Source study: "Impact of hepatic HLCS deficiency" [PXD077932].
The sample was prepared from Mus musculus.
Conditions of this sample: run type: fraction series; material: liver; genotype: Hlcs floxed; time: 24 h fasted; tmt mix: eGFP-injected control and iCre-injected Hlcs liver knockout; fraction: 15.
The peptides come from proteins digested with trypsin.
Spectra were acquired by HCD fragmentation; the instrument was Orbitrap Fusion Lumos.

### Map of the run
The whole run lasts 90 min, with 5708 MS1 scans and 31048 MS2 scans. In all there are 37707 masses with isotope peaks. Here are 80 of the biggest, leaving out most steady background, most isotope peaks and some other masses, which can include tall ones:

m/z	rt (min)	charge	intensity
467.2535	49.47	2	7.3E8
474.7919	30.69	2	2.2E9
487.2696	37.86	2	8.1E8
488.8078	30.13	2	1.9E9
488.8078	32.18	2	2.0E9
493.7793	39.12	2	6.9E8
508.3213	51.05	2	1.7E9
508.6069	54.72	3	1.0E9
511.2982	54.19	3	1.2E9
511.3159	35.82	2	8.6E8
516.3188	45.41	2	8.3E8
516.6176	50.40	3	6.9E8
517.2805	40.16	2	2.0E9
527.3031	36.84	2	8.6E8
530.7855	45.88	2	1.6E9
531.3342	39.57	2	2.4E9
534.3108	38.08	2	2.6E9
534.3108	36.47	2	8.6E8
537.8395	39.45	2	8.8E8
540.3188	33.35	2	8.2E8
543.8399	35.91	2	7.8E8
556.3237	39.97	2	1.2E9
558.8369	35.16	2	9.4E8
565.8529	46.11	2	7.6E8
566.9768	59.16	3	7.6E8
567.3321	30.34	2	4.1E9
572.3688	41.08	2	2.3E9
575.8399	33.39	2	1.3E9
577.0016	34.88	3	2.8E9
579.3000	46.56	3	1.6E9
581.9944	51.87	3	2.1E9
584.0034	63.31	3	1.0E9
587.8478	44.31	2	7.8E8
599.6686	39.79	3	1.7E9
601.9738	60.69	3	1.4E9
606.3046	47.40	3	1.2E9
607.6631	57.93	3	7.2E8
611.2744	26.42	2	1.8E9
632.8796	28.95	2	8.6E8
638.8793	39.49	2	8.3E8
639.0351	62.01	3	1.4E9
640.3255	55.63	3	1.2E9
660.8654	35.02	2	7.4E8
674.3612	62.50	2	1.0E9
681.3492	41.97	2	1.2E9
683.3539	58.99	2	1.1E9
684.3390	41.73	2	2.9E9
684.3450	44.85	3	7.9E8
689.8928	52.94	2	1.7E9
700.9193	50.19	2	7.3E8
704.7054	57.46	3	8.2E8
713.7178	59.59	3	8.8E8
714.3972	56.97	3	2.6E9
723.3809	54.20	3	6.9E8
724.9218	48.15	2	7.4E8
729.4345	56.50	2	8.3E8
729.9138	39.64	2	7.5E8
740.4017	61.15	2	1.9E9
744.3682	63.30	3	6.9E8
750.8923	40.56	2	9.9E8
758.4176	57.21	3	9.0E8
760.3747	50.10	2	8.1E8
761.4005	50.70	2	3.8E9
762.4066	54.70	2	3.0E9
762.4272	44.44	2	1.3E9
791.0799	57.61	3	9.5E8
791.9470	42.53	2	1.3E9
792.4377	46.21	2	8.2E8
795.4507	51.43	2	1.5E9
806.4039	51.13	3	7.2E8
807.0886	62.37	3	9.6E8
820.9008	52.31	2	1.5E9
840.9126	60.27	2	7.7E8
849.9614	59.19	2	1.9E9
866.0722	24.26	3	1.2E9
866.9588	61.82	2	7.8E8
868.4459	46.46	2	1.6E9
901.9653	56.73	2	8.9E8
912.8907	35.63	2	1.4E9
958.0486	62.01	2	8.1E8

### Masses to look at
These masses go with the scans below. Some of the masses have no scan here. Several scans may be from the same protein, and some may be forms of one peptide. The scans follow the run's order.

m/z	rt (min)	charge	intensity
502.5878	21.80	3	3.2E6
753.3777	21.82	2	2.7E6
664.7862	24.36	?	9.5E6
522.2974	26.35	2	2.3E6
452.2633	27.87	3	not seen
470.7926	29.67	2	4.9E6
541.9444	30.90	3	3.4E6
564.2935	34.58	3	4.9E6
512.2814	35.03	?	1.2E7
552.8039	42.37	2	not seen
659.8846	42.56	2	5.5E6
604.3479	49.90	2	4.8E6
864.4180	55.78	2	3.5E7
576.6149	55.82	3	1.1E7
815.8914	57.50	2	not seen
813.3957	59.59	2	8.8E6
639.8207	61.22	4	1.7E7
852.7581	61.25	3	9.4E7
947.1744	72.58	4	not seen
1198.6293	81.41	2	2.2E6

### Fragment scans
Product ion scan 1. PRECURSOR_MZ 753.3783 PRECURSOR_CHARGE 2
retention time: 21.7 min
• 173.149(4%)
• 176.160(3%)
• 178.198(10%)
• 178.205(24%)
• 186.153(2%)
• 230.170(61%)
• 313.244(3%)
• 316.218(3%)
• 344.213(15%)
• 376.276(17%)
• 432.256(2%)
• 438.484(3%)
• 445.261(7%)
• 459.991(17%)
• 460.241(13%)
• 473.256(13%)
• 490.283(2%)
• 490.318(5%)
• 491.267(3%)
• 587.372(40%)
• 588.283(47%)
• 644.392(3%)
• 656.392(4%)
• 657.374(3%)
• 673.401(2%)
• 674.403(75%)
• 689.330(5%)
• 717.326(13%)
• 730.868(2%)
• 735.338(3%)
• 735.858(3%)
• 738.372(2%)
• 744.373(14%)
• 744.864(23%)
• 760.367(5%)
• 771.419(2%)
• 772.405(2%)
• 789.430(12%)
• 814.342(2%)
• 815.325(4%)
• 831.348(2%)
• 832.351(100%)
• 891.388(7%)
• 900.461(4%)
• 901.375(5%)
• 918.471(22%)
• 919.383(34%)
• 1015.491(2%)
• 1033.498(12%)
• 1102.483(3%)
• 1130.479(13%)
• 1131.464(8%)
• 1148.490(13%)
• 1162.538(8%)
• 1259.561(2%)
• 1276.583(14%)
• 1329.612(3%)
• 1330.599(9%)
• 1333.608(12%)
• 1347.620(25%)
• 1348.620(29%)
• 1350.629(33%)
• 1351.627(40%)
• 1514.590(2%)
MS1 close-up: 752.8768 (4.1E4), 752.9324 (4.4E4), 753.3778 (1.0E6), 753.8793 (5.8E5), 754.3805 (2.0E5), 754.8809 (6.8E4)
Best candidate: [TMT6plex]-NEDEDSPNK[TMT6plex]
ID confidence: confident
Next best: none close
Protein: Large ribosomal subunit protein eL31 (Rpl31, P62900)
Fragment assignments:
376.276 y1
490.318 y2
587.372 y3
674.403 y4
789.430 y5
918.471 y6
1033.498 y7
1162.538 y8
344.213 b1
473.256 b2
588.283 b3
717.326 b4
832.351 b5
919.383 b6
1130.479 b8
656.392 y4-H2O
657.374 y4-NH3
771.419 y5-H2O
772.405 y5-NH3
900.461 y6-H2O
1015.491 y7-H2O
814.342 b5-H2O
815.325 b5-NH3
901.375 b6-H2O
316.218 a1
445.261 a2
689.330 a4
891.388 a6
1102.483 a8
744.373 parent-H2O++
744.864 parent-NH3++
230.170 whole tag

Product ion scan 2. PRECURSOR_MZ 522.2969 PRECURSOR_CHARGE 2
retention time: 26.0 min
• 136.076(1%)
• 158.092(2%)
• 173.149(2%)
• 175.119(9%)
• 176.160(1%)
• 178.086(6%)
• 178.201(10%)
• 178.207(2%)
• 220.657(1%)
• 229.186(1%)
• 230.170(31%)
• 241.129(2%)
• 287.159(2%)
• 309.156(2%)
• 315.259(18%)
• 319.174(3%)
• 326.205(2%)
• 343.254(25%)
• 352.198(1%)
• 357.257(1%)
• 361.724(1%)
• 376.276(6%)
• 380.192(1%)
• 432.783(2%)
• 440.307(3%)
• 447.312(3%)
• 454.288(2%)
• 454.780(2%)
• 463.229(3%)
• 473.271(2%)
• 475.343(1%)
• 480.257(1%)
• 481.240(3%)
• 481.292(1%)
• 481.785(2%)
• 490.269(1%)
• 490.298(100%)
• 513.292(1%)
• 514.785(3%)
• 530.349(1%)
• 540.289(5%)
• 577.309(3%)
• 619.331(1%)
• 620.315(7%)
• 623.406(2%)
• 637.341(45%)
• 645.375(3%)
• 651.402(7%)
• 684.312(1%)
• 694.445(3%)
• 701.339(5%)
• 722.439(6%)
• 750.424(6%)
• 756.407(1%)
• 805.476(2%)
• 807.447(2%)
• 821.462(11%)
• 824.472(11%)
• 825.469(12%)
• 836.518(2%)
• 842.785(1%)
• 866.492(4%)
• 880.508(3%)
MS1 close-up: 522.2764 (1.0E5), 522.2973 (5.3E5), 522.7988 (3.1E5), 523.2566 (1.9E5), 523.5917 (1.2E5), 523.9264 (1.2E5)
Best candidate: [TMT6plex]-LPPNAM[Oxidation]R
ID confidence: confident
Next best: none close
Protein: Enoyl-CoA delta isomerase 2 (Eci2, Q9WUR2)
Fragment assignments:
175.119 y1
701.339 y6
343.254 b1
440.307 b2
651.402 b4
722.439 b5
158.092 y1-NH3
540.289 y5-CH4SO
637.341 y6-CH4SO
684.312 y6-NH3
805.476 b6-CH4SO
315.259 a1
623.406 a4
694.445 a5
490.298 parent-CH4SO++
513.292 parent-H2O++
230.170 whole tag

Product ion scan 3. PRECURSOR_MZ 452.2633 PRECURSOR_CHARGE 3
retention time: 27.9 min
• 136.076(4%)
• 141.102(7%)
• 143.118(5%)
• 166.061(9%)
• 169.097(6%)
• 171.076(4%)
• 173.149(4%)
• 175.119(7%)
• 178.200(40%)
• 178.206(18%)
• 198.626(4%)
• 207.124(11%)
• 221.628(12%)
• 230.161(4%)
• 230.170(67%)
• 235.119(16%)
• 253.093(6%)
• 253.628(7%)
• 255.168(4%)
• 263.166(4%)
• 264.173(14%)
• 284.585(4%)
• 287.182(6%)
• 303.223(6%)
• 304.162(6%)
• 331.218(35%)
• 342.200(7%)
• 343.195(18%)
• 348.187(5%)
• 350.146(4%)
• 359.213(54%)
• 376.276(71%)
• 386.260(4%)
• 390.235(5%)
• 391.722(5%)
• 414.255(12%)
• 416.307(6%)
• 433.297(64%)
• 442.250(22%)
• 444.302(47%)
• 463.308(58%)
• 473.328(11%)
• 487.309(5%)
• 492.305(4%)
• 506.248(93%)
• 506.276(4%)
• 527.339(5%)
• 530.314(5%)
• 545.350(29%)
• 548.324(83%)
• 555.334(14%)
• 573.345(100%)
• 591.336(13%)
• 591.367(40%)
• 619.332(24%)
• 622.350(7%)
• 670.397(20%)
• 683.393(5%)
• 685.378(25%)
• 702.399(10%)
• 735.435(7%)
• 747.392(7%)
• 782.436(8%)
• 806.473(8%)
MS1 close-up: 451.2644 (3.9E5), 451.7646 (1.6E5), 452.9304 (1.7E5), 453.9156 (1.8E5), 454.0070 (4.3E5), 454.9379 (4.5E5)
Best candidate: [TMT6plex]-TLEPHN[Deamidated]GK[TMT6plex]
ID confidence: confident
Next best: none close
Protein: Tyrosine-protein phosphatase non-receptor type 1 (Ptpn1, P35821)
Fragment assignments:
376.276 y1
433.297 y2
548.324 y3
685.378 y4
343.195 y4++
782.436 y5
391.722 y5++
331.218 b1
444.302 b2
573.345 b3
670.397 b4
530.314 y3-H2O
555.334 b3-H2O
303.223 a1
416.307 a2
545.350 a3
207.124 PH-CO internal
235.119 PH internal
253.093 HN[Deamidated] internal
350.146 PHN[Deamidated] internal
230.170 whole tag

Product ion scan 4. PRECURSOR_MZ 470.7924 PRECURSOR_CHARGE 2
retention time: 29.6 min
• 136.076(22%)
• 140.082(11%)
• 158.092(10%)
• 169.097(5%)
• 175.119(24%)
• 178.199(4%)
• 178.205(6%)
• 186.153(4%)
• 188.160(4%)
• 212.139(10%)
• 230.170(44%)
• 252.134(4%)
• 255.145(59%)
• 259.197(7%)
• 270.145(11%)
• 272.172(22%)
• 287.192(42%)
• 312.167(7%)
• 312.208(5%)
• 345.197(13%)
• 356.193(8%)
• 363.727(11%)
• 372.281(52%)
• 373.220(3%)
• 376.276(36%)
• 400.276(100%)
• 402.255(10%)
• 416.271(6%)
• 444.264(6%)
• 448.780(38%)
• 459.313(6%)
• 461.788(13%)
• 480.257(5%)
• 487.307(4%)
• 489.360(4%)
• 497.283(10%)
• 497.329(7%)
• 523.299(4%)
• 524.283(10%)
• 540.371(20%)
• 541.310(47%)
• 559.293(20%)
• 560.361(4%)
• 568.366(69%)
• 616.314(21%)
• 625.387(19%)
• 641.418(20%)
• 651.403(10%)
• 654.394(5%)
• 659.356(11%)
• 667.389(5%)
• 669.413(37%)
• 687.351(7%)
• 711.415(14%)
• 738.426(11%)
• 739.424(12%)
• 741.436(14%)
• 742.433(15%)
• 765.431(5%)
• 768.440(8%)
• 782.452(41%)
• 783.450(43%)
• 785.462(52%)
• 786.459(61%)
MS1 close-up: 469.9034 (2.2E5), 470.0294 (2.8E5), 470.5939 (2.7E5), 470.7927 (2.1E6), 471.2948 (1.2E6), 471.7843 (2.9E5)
Best candidate: [TMT6plex]-GIPATPR
ID confidence: confident
Next best: none close
Protein: Glycogen debranching enzyme (Agl, F8VPN4)
Fragment assignments:
175.119 y1
272.172 y2
373.220 y3
541.310 y5
654.394 y6
287.192 b1
400.276 b2
497.329 b3
568.366 b4
669.413 b5
158.092 y1-NH3
255.145 y2-NH3
356.193 y3-NH3
523.299 y5-H2O
524.283 y5-NH3
651.403 b5-H2O
259.197 a1
372.281 a2
540.371 a4
641.418 a5
461.788 parent-H2O++
169.097 PA internal
252.134 PAT-H2O internal
270.145 PAT internal
230.170 whole tag

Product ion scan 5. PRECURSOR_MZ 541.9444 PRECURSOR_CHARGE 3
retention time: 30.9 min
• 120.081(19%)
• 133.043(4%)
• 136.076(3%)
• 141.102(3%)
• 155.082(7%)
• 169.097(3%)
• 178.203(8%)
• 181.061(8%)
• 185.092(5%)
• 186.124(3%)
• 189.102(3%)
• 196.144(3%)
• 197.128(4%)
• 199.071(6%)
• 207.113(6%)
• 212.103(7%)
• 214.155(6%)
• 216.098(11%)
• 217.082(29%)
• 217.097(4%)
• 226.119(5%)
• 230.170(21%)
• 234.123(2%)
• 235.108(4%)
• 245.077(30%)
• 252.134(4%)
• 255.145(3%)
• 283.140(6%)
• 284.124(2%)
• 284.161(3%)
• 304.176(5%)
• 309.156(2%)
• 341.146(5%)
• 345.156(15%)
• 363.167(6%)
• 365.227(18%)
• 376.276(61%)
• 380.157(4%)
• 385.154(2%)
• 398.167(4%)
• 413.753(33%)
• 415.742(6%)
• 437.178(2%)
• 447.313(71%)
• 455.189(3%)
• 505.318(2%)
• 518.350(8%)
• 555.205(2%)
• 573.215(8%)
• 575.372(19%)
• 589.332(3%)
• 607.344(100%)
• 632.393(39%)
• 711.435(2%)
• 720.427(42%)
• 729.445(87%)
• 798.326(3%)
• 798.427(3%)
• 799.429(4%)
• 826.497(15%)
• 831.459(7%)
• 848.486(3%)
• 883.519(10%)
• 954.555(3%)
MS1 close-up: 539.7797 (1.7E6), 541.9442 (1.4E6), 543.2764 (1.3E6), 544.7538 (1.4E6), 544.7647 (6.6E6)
Best candidate: DEVDGGPAGPPGGAAK[TMT6plex]
ID confidence: confident
Next best: none close
Protein: Cell cycle control protein 50A (Tmem30a, Q8VEK0)
Fragment assignments:
376.276 y1
447.313 y2
518.350 y3
575.372 y4
632.393 y5
729.445 y6
365.227 y6++
826.497 y7
413.753 y7++
883.519 y8
954.555 y9
245.077 b2
573.215 b6
798.326 b9
555.205 b6-H2O
217.082 a2
141.102 PA-CO internal
155.082 GP internal
169.097 PA internal
212.103 GGP internal
226.119 GPA internal
252.134 GPP internal
283.140 GGPA internal
309.156 GPPG internal
230.170 whole tag

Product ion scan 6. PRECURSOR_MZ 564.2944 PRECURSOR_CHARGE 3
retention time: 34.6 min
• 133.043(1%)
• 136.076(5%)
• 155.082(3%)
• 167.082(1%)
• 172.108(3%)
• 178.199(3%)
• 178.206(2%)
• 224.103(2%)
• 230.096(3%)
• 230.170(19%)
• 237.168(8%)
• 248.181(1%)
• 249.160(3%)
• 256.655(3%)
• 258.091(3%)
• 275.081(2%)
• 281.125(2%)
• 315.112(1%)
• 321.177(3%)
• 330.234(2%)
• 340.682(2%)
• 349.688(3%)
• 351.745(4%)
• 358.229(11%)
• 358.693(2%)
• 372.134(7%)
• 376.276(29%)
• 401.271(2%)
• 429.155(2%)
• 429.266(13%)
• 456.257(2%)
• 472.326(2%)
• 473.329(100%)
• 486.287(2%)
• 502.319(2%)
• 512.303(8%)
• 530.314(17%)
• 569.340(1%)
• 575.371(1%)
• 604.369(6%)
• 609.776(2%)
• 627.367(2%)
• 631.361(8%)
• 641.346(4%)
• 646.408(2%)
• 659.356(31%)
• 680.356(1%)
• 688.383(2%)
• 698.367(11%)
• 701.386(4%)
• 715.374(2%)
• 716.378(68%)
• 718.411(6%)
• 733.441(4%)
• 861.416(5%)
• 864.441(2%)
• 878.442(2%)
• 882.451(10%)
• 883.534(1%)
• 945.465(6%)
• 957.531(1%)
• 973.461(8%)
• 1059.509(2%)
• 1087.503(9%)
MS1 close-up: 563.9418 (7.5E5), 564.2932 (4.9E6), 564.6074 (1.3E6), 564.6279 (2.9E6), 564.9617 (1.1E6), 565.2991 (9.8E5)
Best candidate: [TMT6plex]-QATEGPC[Carbamidomethyl]NMPK[TMT6plex]
ID confidence: confident
Next best: none close
Protein: Enoyl-CoA delta isomerase 2 (Eci2, Q9WUR2)
Fragment assignments:
376.276 y1
473.329 y2
237.168 y2++
604.369 y3
718.411 y4
878.442 y5
358.229 b1
429.266 b2
530.314 b3
659.356 b4
716.378 b5
973.461 b7
1087.503 b8
701.386 y4-NH3
861.416 y5-NH3
512.303 b3-H2O
641.346 b4-H2O
698.367 b5-H2O
330.234 a1
401.271 a2
502.319 a3
631.361 a4
688.383 a5
945.465 a7
1059.509 a8
155.082 GP internal
230.096 PC[Carbamidomethyl]-CO internal
258.091 PC[Carbamidomethyl] internal
275.081 C[Carbamidomethyl]N internal
315.112 GPC[Carbamidomethyl] internal
372.134 PC[Carbamidomethyl]N internal
429.155 GPC[Carbamidomethyl]N internal
133.043 imm C(cam)
230.170 whole tag

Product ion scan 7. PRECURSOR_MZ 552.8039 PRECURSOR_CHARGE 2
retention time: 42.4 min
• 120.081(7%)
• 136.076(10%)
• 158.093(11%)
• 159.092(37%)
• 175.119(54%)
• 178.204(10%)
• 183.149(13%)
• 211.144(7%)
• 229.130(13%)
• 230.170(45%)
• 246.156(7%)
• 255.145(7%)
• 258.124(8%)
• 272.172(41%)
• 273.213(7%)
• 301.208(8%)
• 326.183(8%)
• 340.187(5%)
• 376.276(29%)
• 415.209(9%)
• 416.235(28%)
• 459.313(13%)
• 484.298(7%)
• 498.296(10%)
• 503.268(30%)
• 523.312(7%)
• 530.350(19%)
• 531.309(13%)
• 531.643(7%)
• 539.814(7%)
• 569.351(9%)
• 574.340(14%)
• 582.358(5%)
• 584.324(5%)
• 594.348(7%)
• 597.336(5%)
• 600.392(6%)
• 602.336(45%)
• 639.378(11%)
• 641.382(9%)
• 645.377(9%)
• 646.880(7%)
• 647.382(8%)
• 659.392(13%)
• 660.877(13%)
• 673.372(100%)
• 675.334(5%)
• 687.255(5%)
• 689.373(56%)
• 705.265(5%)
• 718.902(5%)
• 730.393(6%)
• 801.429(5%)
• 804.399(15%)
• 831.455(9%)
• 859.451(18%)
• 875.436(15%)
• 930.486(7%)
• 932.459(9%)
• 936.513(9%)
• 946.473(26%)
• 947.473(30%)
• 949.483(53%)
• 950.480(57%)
Best candidate: [TMT6plex]-ADSVAWAR
ID confidence: confident
Next best: none close
Protein: Sushi domain-containing protein 2 (Susd2, Q9DBX3)
Fragment assignments:
175.119 y1
246.156 y2
689.373 y6
804.399 y7
301.208 b1
416.235 b2
503.268 b3
602.336 b4
673.372 b5
859.451 b6
930.486 b7
158.093 y1-NH3
229.130 y2-NH3
415.209 y3-NH3
584.324 b4-H2O
273.213 a1
574.340 a4
645.377 a5
831.455 a6
258.124 AW internal
159.092 imm W
230.170 whole tag

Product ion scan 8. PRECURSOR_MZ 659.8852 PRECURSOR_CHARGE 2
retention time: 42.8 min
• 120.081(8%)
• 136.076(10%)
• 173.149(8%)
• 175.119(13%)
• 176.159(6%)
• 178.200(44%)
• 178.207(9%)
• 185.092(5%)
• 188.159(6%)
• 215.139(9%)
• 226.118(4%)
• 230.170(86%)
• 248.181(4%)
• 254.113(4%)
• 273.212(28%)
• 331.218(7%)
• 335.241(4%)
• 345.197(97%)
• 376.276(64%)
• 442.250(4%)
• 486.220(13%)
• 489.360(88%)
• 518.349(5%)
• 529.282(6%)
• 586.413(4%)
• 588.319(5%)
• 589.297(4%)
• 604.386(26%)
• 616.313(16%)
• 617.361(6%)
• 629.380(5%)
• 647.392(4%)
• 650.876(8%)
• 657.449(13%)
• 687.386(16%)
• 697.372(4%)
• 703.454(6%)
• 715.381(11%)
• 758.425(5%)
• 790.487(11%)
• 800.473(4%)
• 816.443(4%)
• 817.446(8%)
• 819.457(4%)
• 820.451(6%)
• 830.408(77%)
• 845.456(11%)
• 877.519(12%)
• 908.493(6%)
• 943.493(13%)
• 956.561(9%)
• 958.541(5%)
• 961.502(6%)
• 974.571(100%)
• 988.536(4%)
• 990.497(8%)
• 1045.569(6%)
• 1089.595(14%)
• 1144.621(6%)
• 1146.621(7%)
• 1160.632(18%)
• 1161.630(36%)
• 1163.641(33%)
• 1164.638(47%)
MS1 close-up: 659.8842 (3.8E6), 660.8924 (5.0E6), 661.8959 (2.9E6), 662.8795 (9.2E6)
Best candidate: [TMT6plex]-DPSSVDIK[TMT6plex]
ID confidence: confident
Next best: none close
Protein: Tyrosine-protein phosphatase non-receptor type 1 (Ptpn1, P35821)
Fragment assignments:
376.276 y1
489.360 y2
604.386 y3
703.454 y4
790.487 y5
877.519 y6
974.571 y7
345.197 b1
442.250 b2
529.282 b3
616.313 b4
715.381 b5
830.408 b6
943.493 b7
956.561 y7-H2O
697.372 b5-H2O
588.319 a4
687.386 a5
650.876 parent-H2O++
185.092 PS internal
486.220 PSSVD internal
230.170 whole tag

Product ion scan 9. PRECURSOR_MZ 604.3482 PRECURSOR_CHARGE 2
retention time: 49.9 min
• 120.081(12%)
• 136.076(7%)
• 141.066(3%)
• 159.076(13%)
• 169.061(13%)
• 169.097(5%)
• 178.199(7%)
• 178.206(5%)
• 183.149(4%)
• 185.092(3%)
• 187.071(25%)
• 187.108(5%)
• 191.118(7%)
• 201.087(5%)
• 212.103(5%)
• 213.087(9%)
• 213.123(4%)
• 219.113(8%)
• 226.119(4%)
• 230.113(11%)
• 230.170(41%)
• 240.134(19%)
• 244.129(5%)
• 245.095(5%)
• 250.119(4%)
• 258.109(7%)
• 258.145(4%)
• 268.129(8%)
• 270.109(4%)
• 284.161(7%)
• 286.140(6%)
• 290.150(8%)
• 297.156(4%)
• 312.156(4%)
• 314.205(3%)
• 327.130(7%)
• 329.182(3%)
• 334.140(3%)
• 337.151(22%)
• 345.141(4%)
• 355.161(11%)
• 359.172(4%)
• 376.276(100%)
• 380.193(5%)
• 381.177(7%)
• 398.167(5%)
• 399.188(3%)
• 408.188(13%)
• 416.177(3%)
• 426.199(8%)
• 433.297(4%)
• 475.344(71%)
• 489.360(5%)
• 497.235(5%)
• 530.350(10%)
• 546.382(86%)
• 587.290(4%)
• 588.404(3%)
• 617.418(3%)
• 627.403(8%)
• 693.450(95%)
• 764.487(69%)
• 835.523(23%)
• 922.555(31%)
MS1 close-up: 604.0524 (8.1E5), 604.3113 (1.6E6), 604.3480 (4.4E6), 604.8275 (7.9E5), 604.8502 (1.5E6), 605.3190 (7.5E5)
Best candidate: EGVSAAFAVK[TMT6plex]
ID confidence: confident
Next best: none close
Protein: eIF5-mimic protein 2 (Bzw1, Q9CQC6)
Fragment assignments:
376.276 y1
475.344 y2
546.382 y3
693.450 y4
764.487 y5
835.523 y6
922.555 y7
187.071 b2
286.140 b3
169.061 b2-H2O
268.129 b3-H2O
355.161 b4-H2O
426.199 b5-H2O
497.235 b6-H2O
159.076 a2
258.145 a3
169.097 VS-H2O internal
187.108 VS internal
191.118 AF-CO internal
212.103 SAA-H2O internal
219.113 AF internal
226.119 GVS-H2O internal
230.113 SAA internal
244.129 GVS internal
290.150 AAF internal
329.182 VSAA internal
120.081 imm F
230.170 whole tag

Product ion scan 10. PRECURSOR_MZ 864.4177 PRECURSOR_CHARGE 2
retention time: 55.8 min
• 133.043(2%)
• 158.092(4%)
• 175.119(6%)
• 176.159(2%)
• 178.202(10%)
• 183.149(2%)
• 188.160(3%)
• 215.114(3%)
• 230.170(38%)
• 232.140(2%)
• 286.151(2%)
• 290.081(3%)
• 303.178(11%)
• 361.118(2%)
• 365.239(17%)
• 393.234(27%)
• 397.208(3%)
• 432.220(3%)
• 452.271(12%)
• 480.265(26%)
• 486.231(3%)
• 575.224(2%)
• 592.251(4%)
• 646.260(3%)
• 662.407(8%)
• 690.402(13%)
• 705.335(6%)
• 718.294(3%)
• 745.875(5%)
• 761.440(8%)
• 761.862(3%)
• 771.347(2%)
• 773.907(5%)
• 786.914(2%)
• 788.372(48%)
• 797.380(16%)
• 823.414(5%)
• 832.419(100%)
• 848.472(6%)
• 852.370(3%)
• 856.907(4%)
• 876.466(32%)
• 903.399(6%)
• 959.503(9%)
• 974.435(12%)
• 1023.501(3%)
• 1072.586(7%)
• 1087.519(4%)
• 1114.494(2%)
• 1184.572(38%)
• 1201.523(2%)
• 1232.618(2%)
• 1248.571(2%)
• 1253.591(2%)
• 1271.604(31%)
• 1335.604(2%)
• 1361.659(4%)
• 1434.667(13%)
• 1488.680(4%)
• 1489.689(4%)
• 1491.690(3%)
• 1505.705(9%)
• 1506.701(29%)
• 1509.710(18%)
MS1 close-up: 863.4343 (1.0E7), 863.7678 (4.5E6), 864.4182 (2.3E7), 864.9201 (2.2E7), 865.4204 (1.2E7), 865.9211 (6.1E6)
Best candidate: [TMT6plex]-YSPIADM[Oxidation]LC[Carbamidomethyl]EAGR
ID confidence: confident
Next best: none close
Protein: Peroxisomal bifunctional enzyme (Ehhadh, Q9DBM2)
Fragment assignments:
175.119 y1
232.140 y2
303.178 y3
432.220 y4
592.251 y5
705.335 y6
852.370 y7
1248.571 y11
1335.604 y12
393.234 b1
480.265 b2
690.402 b4
761.440 b5
876.466 b6
1023.501 b7
158.092 y1-NH3
215.114 y2-NH3
286.151 y3-NH3
575.224 y5-NH3
788.372 y7-CH4SO
903.399 y8-CH4SO
974.435 y9-CH4SO
1087.519 y10-CH4SO
1184.572 y11-CH4SO
1271.604 y12-CH4SO
959.503 b7-CH4SO
1072.586 b8-CH4SO
1232.618 b9-CH4SO
1361.659 b10-CH4SO
365.239 a1
452.271 a2
662.407 a4
848.472 a6
832.419 parent-CH4SO++
361.118 C[Carbamidomethyl]EA internal
397.208 PIAD internal
133.043 imm C(cam)
230.170 whole tag

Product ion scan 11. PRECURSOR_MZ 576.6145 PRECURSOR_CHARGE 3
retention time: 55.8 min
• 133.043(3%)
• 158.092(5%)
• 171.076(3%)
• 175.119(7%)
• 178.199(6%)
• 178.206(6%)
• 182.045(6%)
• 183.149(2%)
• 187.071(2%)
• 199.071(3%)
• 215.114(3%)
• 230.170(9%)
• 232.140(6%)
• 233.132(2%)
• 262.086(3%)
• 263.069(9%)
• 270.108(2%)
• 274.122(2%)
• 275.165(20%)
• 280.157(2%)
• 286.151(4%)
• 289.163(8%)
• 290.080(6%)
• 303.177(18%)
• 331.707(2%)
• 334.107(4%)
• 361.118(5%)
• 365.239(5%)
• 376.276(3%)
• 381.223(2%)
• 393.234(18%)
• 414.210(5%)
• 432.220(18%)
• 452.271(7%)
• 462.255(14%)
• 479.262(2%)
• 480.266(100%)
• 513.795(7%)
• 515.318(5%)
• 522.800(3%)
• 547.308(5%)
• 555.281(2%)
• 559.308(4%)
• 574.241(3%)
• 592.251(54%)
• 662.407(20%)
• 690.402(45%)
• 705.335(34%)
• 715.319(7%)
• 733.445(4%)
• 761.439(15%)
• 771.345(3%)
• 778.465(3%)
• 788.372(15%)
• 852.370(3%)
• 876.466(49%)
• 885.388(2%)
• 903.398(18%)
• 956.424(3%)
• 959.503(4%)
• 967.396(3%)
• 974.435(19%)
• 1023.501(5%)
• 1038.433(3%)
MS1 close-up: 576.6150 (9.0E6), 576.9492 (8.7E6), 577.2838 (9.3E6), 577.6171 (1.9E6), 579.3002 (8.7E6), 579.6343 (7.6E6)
Same neutral mass as scan 10, at another charge and at about the same time. Shared peaks include that scan's b7, y1, y2, y3, y4, y5, y6 and y7.
Best candidate: [TMT6plex]-YSPIADM[Oxidation]LC[Carbamidomethyl]EAGR
ID confidence: confident
Next best: none close
Protein: Peroxisomal bifunctional enzyme (Ehhadh, Q9DBM2)
Fragment assignments:
175.119 y1
232.140 y2
303.177 y3
432.220 y4
592.251 y5
705.335 y6
852.370 y7
967.396 y8
1038.433 y9
393.234 b1
480.266 b2
690.402 b4
761.439 b5
876.466 b6
1023.501 b7
158.092 y1-NH3
215.114 y2-NH3
286.151 y3-NH3
414.210 y4-H2O
574.241 y5-H2O
788.372 y7-CH4SO
903.398 y8-CH4SO
974.435 y9-CH4SO
462.255 b2-H2O
559.308 b3-H2O
959.503 b7-CH4SO
365.239 a1
452.271 a2
662.407 a4
733.445 a5
555.281 parent-CH4SO+++
187.071 AD internal
262.086 C[Carbamidomethyl]E-CO internal
263.069 DM[Oxidation] internal
274.122 LC[Carbamidomethyl] internal
290.080 C[Carbamidomethyl]E internal
334.107 ADM[Oxidation] internal
361.118 C[Carbamidomethyl]EA internal
133.043 imm C(cam)
230.170 whole tag

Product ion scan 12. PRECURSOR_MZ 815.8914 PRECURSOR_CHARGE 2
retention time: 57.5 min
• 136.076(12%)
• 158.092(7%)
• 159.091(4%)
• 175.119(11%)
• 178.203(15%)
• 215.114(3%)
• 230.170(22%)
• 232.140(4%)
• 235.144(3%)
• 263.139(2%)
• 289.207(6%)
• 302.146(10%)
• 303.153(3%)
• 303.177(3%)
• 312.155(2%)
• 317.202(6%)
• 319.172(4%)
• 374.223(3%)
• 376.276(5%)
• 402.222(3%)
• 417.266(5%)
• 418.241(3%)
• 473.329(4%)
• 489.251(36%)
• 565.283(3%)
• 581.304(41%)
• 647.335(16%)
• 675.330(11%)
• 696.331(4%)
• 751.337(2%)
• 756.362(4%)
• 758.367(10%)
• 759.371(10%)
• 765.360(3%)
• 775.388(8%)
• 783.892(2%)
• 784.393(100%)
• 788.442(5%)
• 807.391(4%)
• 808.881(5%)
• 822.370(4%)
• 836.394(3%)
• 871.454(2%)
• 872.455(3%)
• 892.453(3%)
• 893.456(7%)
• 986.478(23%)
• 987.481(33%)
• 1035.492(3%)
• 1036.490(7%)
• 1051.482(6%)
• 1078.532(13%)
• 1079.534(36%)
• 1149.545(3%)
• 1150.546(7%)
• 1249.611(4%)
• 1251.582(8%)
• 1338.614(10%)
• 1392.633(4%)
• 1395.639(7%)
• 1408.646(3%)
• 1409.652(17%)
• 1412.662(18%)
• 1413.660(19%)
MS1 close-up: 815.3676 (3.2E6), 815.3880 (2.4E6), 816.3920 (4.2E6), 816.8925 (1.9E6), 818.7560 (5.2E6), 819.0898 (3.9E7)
Best candidate: [TMT6plex]-SGDWM[Oxidation]IDYVSGR
ID confidence: confident
Next best: none close
Protein: Glycogen debranching enzyme (Agl, F8VPN4)
Fragment assignments:
175.119 y1
232.140 y2
319.172 y3
418.241 y4
581.304 y5
696.331 y6
317.202 b1
374.223 b2
489.251 b3
675.330 b4
822.370 b5
158.092 y1-NH3
215.114 y2-NH3
302.146 y3-NH3
892.453 y8-CH4SO
1078.532 y9-CH4SO
758.367 b5-CH4SO
871.454 b6-CH4SO
986.478 b7-CH4SO
1149.545 b8-CH4SO
289.207 a1
647.335 a4
783.892 parent-CH4SO++
136.076 imm Y
159.091 imm W
230.170 whole tag

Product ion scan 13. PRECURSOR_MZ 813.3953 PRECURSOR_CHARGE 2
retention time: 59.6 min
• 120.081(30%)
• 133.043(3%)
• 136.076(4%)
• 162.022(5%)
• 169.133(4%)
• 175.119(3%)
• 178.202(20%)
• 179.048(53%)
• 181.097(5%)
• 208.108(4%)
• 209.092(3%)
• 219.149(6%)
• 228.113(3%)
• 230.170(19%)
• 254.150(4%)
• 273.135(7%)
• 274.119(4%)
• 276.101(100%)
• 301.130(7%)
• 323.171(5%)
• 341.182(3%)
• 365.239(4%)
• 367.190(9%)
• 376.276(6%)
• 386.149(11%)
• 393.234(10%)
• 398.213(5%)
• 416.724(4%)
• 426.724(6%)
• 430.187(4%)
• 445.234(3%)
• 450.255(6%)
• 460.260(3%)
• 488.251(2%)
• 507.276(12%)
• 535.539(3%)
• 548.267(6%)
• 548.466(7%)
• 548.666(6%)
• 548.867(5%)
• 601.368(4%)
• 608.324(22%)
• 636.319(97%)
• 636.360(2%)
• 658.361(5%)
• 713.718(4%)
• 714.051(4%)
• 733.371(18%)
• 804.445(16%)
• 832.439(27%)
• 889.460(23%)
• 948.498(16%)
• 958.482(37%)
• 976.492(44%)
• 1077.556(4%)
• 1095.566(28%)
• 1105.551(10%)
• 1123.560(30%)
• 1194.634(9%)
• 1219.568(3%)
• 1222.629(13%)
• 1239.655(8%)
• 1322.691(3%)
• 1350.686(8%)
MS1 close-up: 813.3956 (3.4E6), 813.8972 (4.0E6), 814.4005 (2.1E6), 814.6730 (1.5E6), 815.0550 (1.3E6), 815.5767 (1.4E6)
Best candidate: [TMT6plex]-YGGEPVGSFVQPC[Carbamidomethyl]
ID confidence: confident
Next best: none close
Protein: Glycogen debranching enzyme (Agl, F8VPN4)
Fragment assignments:
179.048 y1
276.101 y2
393.234 b1
450.255 b2
507.276 b3
636.319 b4
733.371 b5
832.439 b6
889.460 b7
976.492 b8
1123.560 b9
1222.629 b10
1350.686 b11
386.149 y3-H2O
958.482 b8-H2O
1105.551 b9-H2O
365.239 a1
608.324 a4
804.445 a6
948.498 a8
1095.566 a9
1194.634 a10
1322.691 a11
254.150 PVG internal
341.182 PVGS internal
488.251 PVGSF internal
120.081 imm F
133.043 imm C(cam)
136.076 imm Y
230.170 whole tag

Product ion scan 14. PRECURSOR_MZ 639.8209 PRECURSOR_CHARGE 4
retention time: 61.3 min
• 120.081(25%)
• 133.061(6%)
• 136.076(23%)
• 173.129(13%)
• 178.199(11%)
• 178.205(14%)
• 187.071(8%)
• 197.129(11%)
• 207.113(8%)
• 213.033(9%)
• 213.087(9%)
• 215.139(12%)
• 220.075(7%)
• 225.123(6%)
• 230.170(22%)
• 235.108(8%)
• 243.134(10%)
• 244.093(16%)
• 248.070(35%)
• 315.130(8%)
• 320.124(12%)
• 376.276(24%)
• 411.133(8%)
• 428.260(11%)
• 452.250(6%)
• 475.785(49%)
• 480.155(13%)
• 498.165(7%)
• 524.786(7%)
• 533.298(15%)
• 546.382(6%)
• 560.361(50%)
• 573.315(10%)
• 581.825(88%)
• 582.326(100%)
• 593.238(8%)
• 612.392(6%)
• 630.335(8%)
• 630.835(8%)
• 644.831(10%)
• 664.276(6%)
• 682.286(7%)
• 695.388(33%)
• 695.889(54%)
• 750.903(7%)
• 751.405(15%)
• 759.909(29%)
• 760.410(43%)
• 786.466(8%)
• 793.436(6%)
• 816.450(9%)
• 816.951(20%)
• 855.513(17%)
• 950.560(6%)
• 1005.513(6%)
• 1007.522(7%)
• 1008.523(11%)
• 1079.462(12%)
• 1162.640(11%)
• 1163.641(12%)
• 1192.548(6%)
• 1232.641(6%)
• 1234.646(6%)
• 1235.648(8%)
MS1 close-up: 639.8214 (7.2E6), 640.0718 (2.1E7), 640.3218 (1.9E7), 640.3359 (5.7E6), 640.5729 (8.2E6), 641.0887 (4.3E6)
Best candidate: SC[Carbamidomethyl]YSLADQLELNPDFSRPSK[TMT6plex]
ID confidence: confident
Next best: none close
Protein: Glycogen debranching enzyme (Agl, F8VPN4)
Fragment assignments:
376.276 y1
560.361 y3
950.560 y6
475.785 y6++
533.298 y7++
1162.640 y8
581.825 y8++
695.388 y10++
759.909 y11++
816.450 y12++
248.070 b2
411.133 b3
498.165 b4
682.286 b6
786.466 y5-NH3
524.786 y7-NH3++
573.315 y8-NH3++
630.335 y9-NH3++
750.903 y11-H2O++
480.155 b4-H2O
593.238 b5-H2O
664.276 b6-H2O
220.075 a2
187.071 AD internal
207.113 FS-CO internal
213.087 PD internal
215.139 LE-CO internal
225.123 LE-H2O internal
235.108 FS internal
243.134 LE internal
244.093 DQ internal
315.130 ADQ internal
120.081 imm F
136.076 imm Y
230.170 whole tag
582.326 y8++ iso1
630.835 y9-NH3++ iso1
695.889 y10++ iso1
760.410 y11++ iso1
1163.641 y8 iso1

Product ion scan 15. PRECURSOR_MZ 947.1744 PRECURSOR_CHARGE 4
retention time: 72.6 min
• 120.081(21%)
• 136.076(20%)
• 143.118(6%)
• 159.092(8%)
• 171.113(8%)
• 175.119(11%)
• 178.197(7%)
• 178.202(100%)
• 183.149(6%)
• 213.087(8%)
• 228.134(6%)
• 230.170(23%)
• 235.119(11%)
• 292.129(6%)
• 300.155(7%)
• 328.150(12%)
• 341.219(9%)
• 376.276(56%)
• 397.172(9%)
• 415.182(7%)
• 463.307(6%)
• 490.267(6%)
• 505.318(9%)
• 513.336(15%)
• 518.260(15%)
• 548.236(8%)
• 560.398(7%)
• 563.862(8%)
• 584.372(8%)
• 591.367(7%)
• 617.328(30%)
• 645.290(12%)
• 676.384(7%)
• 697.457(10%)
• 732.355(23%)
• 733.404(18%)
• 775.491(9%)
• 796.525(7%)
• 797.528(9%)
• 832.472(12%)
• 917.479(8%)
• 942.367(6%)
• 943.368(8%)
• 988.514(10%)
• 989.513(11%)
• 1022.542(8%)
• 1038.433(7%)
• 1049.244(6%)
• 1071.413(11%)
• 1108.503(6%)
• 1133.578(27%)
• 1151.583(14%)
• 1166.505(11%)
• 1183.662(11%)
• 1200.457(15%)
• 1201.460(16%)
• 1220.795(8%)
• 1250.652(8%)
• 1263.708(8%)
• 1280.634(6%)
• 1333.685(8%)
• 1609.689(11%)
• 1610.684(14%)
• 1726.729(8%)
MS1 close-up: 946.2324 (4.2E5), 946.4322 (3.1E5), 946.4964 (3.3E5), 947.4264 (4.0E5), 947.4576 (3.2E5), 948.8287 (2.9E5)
Best candidate: [TMT6plex]-GC[Carbamidomethyl]AVDM[Oxidation]DTALATFIPHDN[Deamidated]GPAAIEEC[Carbamidomethyl]C[Carbamidomethyl]NWFR picked at isotope +1
ID confidence: probable
Next best: none close
Protein: Glycogen debranching enzyme (Agl, F8VPN4)
Fragment assignments:
175.119 y1
942.367 y6
1071.413 y7
1200.457 y8
1609.689 y13
518.260 b3
617.328 b4
732.355 b5
1166.505 b9
1108.503 b19-NH3++
490.267 a3
120.081 imm F
159.092 imm W
230.170 whole tag
943.368 y6 iso1
1201.460 y8 iso1
1610.684 y13 iso1

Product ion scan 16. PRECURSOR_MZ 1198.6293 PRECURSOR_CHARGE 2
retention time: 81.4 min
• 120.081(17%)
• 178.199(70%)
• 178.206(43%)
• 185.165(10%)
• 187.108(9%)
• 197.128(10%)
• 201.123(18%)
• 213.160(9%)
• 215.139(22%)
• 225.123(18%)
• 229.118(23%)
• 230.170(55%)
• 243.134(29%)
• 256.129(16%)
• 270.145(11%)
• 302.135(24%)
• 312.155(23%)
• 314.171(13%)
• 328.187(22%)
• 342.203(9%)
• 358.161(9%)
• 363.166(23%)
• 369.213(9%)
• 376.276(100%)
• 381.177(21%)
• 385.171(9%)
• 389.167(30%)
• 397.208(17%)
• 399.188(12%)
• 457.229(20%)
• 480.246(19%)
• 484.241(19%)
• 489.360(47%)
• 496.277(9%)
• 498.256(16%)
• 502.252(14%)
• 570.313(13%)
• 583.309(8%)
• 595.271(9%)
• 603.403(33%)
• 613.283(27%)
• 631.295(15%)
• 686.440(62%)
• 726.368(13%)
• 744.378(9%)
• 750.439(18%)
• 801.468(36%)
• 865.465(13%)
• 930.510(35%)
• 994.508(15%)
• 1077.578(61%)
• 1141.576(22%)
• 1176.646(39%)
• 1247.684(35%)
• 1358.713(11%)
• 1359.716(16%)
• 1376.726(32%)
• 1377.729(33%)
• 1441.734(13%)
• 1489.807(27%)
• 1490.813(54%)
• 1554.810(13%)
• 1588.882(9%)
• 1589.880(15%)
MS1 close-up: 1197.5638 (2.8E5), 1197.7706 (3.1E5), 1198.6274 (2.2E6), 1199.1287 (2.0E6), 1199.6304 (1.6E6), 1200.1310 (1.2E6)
Best candidate: ELSSVDLVIEAVFEDM[Oxidation]NLK[TMT6plex]
ID confidence: confident
Next best: none close
Protein: Peroxisomal bifunctional enzyme (Ehhadh, Q9DBM2)
Fragment assignments:
376.276 y1
489.360 y2
603.403 y3
750.439 y4
865.465 y5
994.508 y6
1141.576 y7
243.134 b2
631.295 b6
744.378 b7
686.440 y4-CH4SO
801.468 y5-CH4SO
930.510 y6-CH4SO
1077.578 y7-CH4SO
1176.646 y8-CH4SO
1247.684 y9-CH4SO
1376.726 y10-CH4SO
1489.807 y11-CH4SO
1588.882 y12-CH4SO
225.123 b2-H2O
312.155 b3-H2O
399.188 b4-H2O
498.256 b5-H2O
613.283 b6-H2O
726.368 b7-H2O
215.139 a2
302.135 SVD internal
314.171 IEA internal
328.187 VDL internal
342.203 VIE internal
389.167 SSVD internal
120.081 imm F
230.170 whole tag
1377.729 y10-CH4SO iso1
1589.880 y12-CH4SO iso1

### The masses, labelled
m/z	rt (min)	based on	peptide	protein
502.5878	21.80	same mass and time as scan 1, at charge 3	[TMT6plex]-NEDEDSPNK[TMT6plex]	Rpl31
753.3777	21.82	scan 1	[TMT6plex]-NEDEDSPNK[TMT6plex]	Rpl31
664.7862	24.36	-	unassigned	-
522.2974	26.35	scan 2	[TMT6plex]-LPPNAM[Oxidation]R	Eci2
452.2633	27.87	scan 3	[TMT6plex]-TLEPHN[Deamidated]GK[TMT6plex]	Ptpn1
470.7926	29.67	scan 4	[TMT6plex]-GIPATPR	Agl
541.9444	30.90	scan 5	DEVDGGPAGPPGGAAK[TMT6plex]	Tmem30a
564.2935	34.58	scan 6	[TMT6plex]-QATEGPC[Carbamidomethyl]NMPK[TMT6plex]	Eci2
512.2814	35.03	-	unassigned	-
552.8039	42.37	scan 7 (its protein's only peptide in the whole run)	[TMT6plex]-ADSVAWAR	Susd2 (rests on one peptide)
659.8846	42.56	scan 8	[TMT6plex]-DPSSVDIK[TMT6plex]	Ptpn1
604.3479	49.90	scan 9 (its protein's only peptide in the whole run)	EGVSAAFAVK[TMT6plex]	Bzw1 (rests on one peptide)
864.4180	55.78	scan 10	[TMT6plex]-YSPIADM[Oxidation]LC[Carbamidomethyl]EAGR	Ehhadh
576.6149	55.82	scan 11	[TMT6plex]-YSPIADM[Oxidation]LC[Carbamidomethyl]EAGR	Ehhadh
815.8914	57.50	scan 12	[TMT6plex]-SGDWM[Oxidation]IDYVSGR	Agl
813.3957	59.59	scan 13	[TMT6plex]-YGGEPVGSFVQPC[Carbamidomethyl]	Agl
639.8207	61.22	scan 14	SC[Carbamidomethyl]YSLADQLELNPDFSRPSK[TMT6plex]	Agl
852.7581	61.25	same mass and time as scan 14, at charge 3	SC[Carbamidomethyl]YSLADQLELNPDFSRPSK[TMT6plex]	Agl
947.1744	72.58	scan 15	[TMT6plex]-GC[Carbamidomethyl]AVDM[Oxidation]DTALATFIPHDN[Deamidated]GPAAIEEC[Carbamidomethyl]C[Carbamidomethyl]NWFR picked at isotope +1	Agl
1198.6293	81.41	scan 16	ELSSVDLVIEAVFEDM[Oxidation]NLK[TMT6plex]	Ehhadh

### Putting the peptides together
- Scans 2 and 6: 2 peptides of Enoyl-CoA delta isomerase 2 (Eci2, Q9WUR2). These scans cover residues 69-79 and 337-343 of its 391 residues.
- Scans 3 and 8: 2 peptides of Tyrosine-protein phosphatase non-receptor type 1 (Ptpn1, P35821). These scans cover residues 240-247 and 316-323 of its 432 residues.
- Scans 4, 12, 13, 14 and 15: 5 peptides of Glycogen debranching enzyme (Agl, F8VPN4). These scans cover residues 171-190, 345-375, 596-608, 962-973 and 1273-1279 of its 1532 residues.
- Scans 10, 11 and 16: 2 peptides of Peroxisomal bifunctional enzyme (Ehhadh, Q9DBM2). These scans cover residues 366-384 and 553-565 of its 718 residues.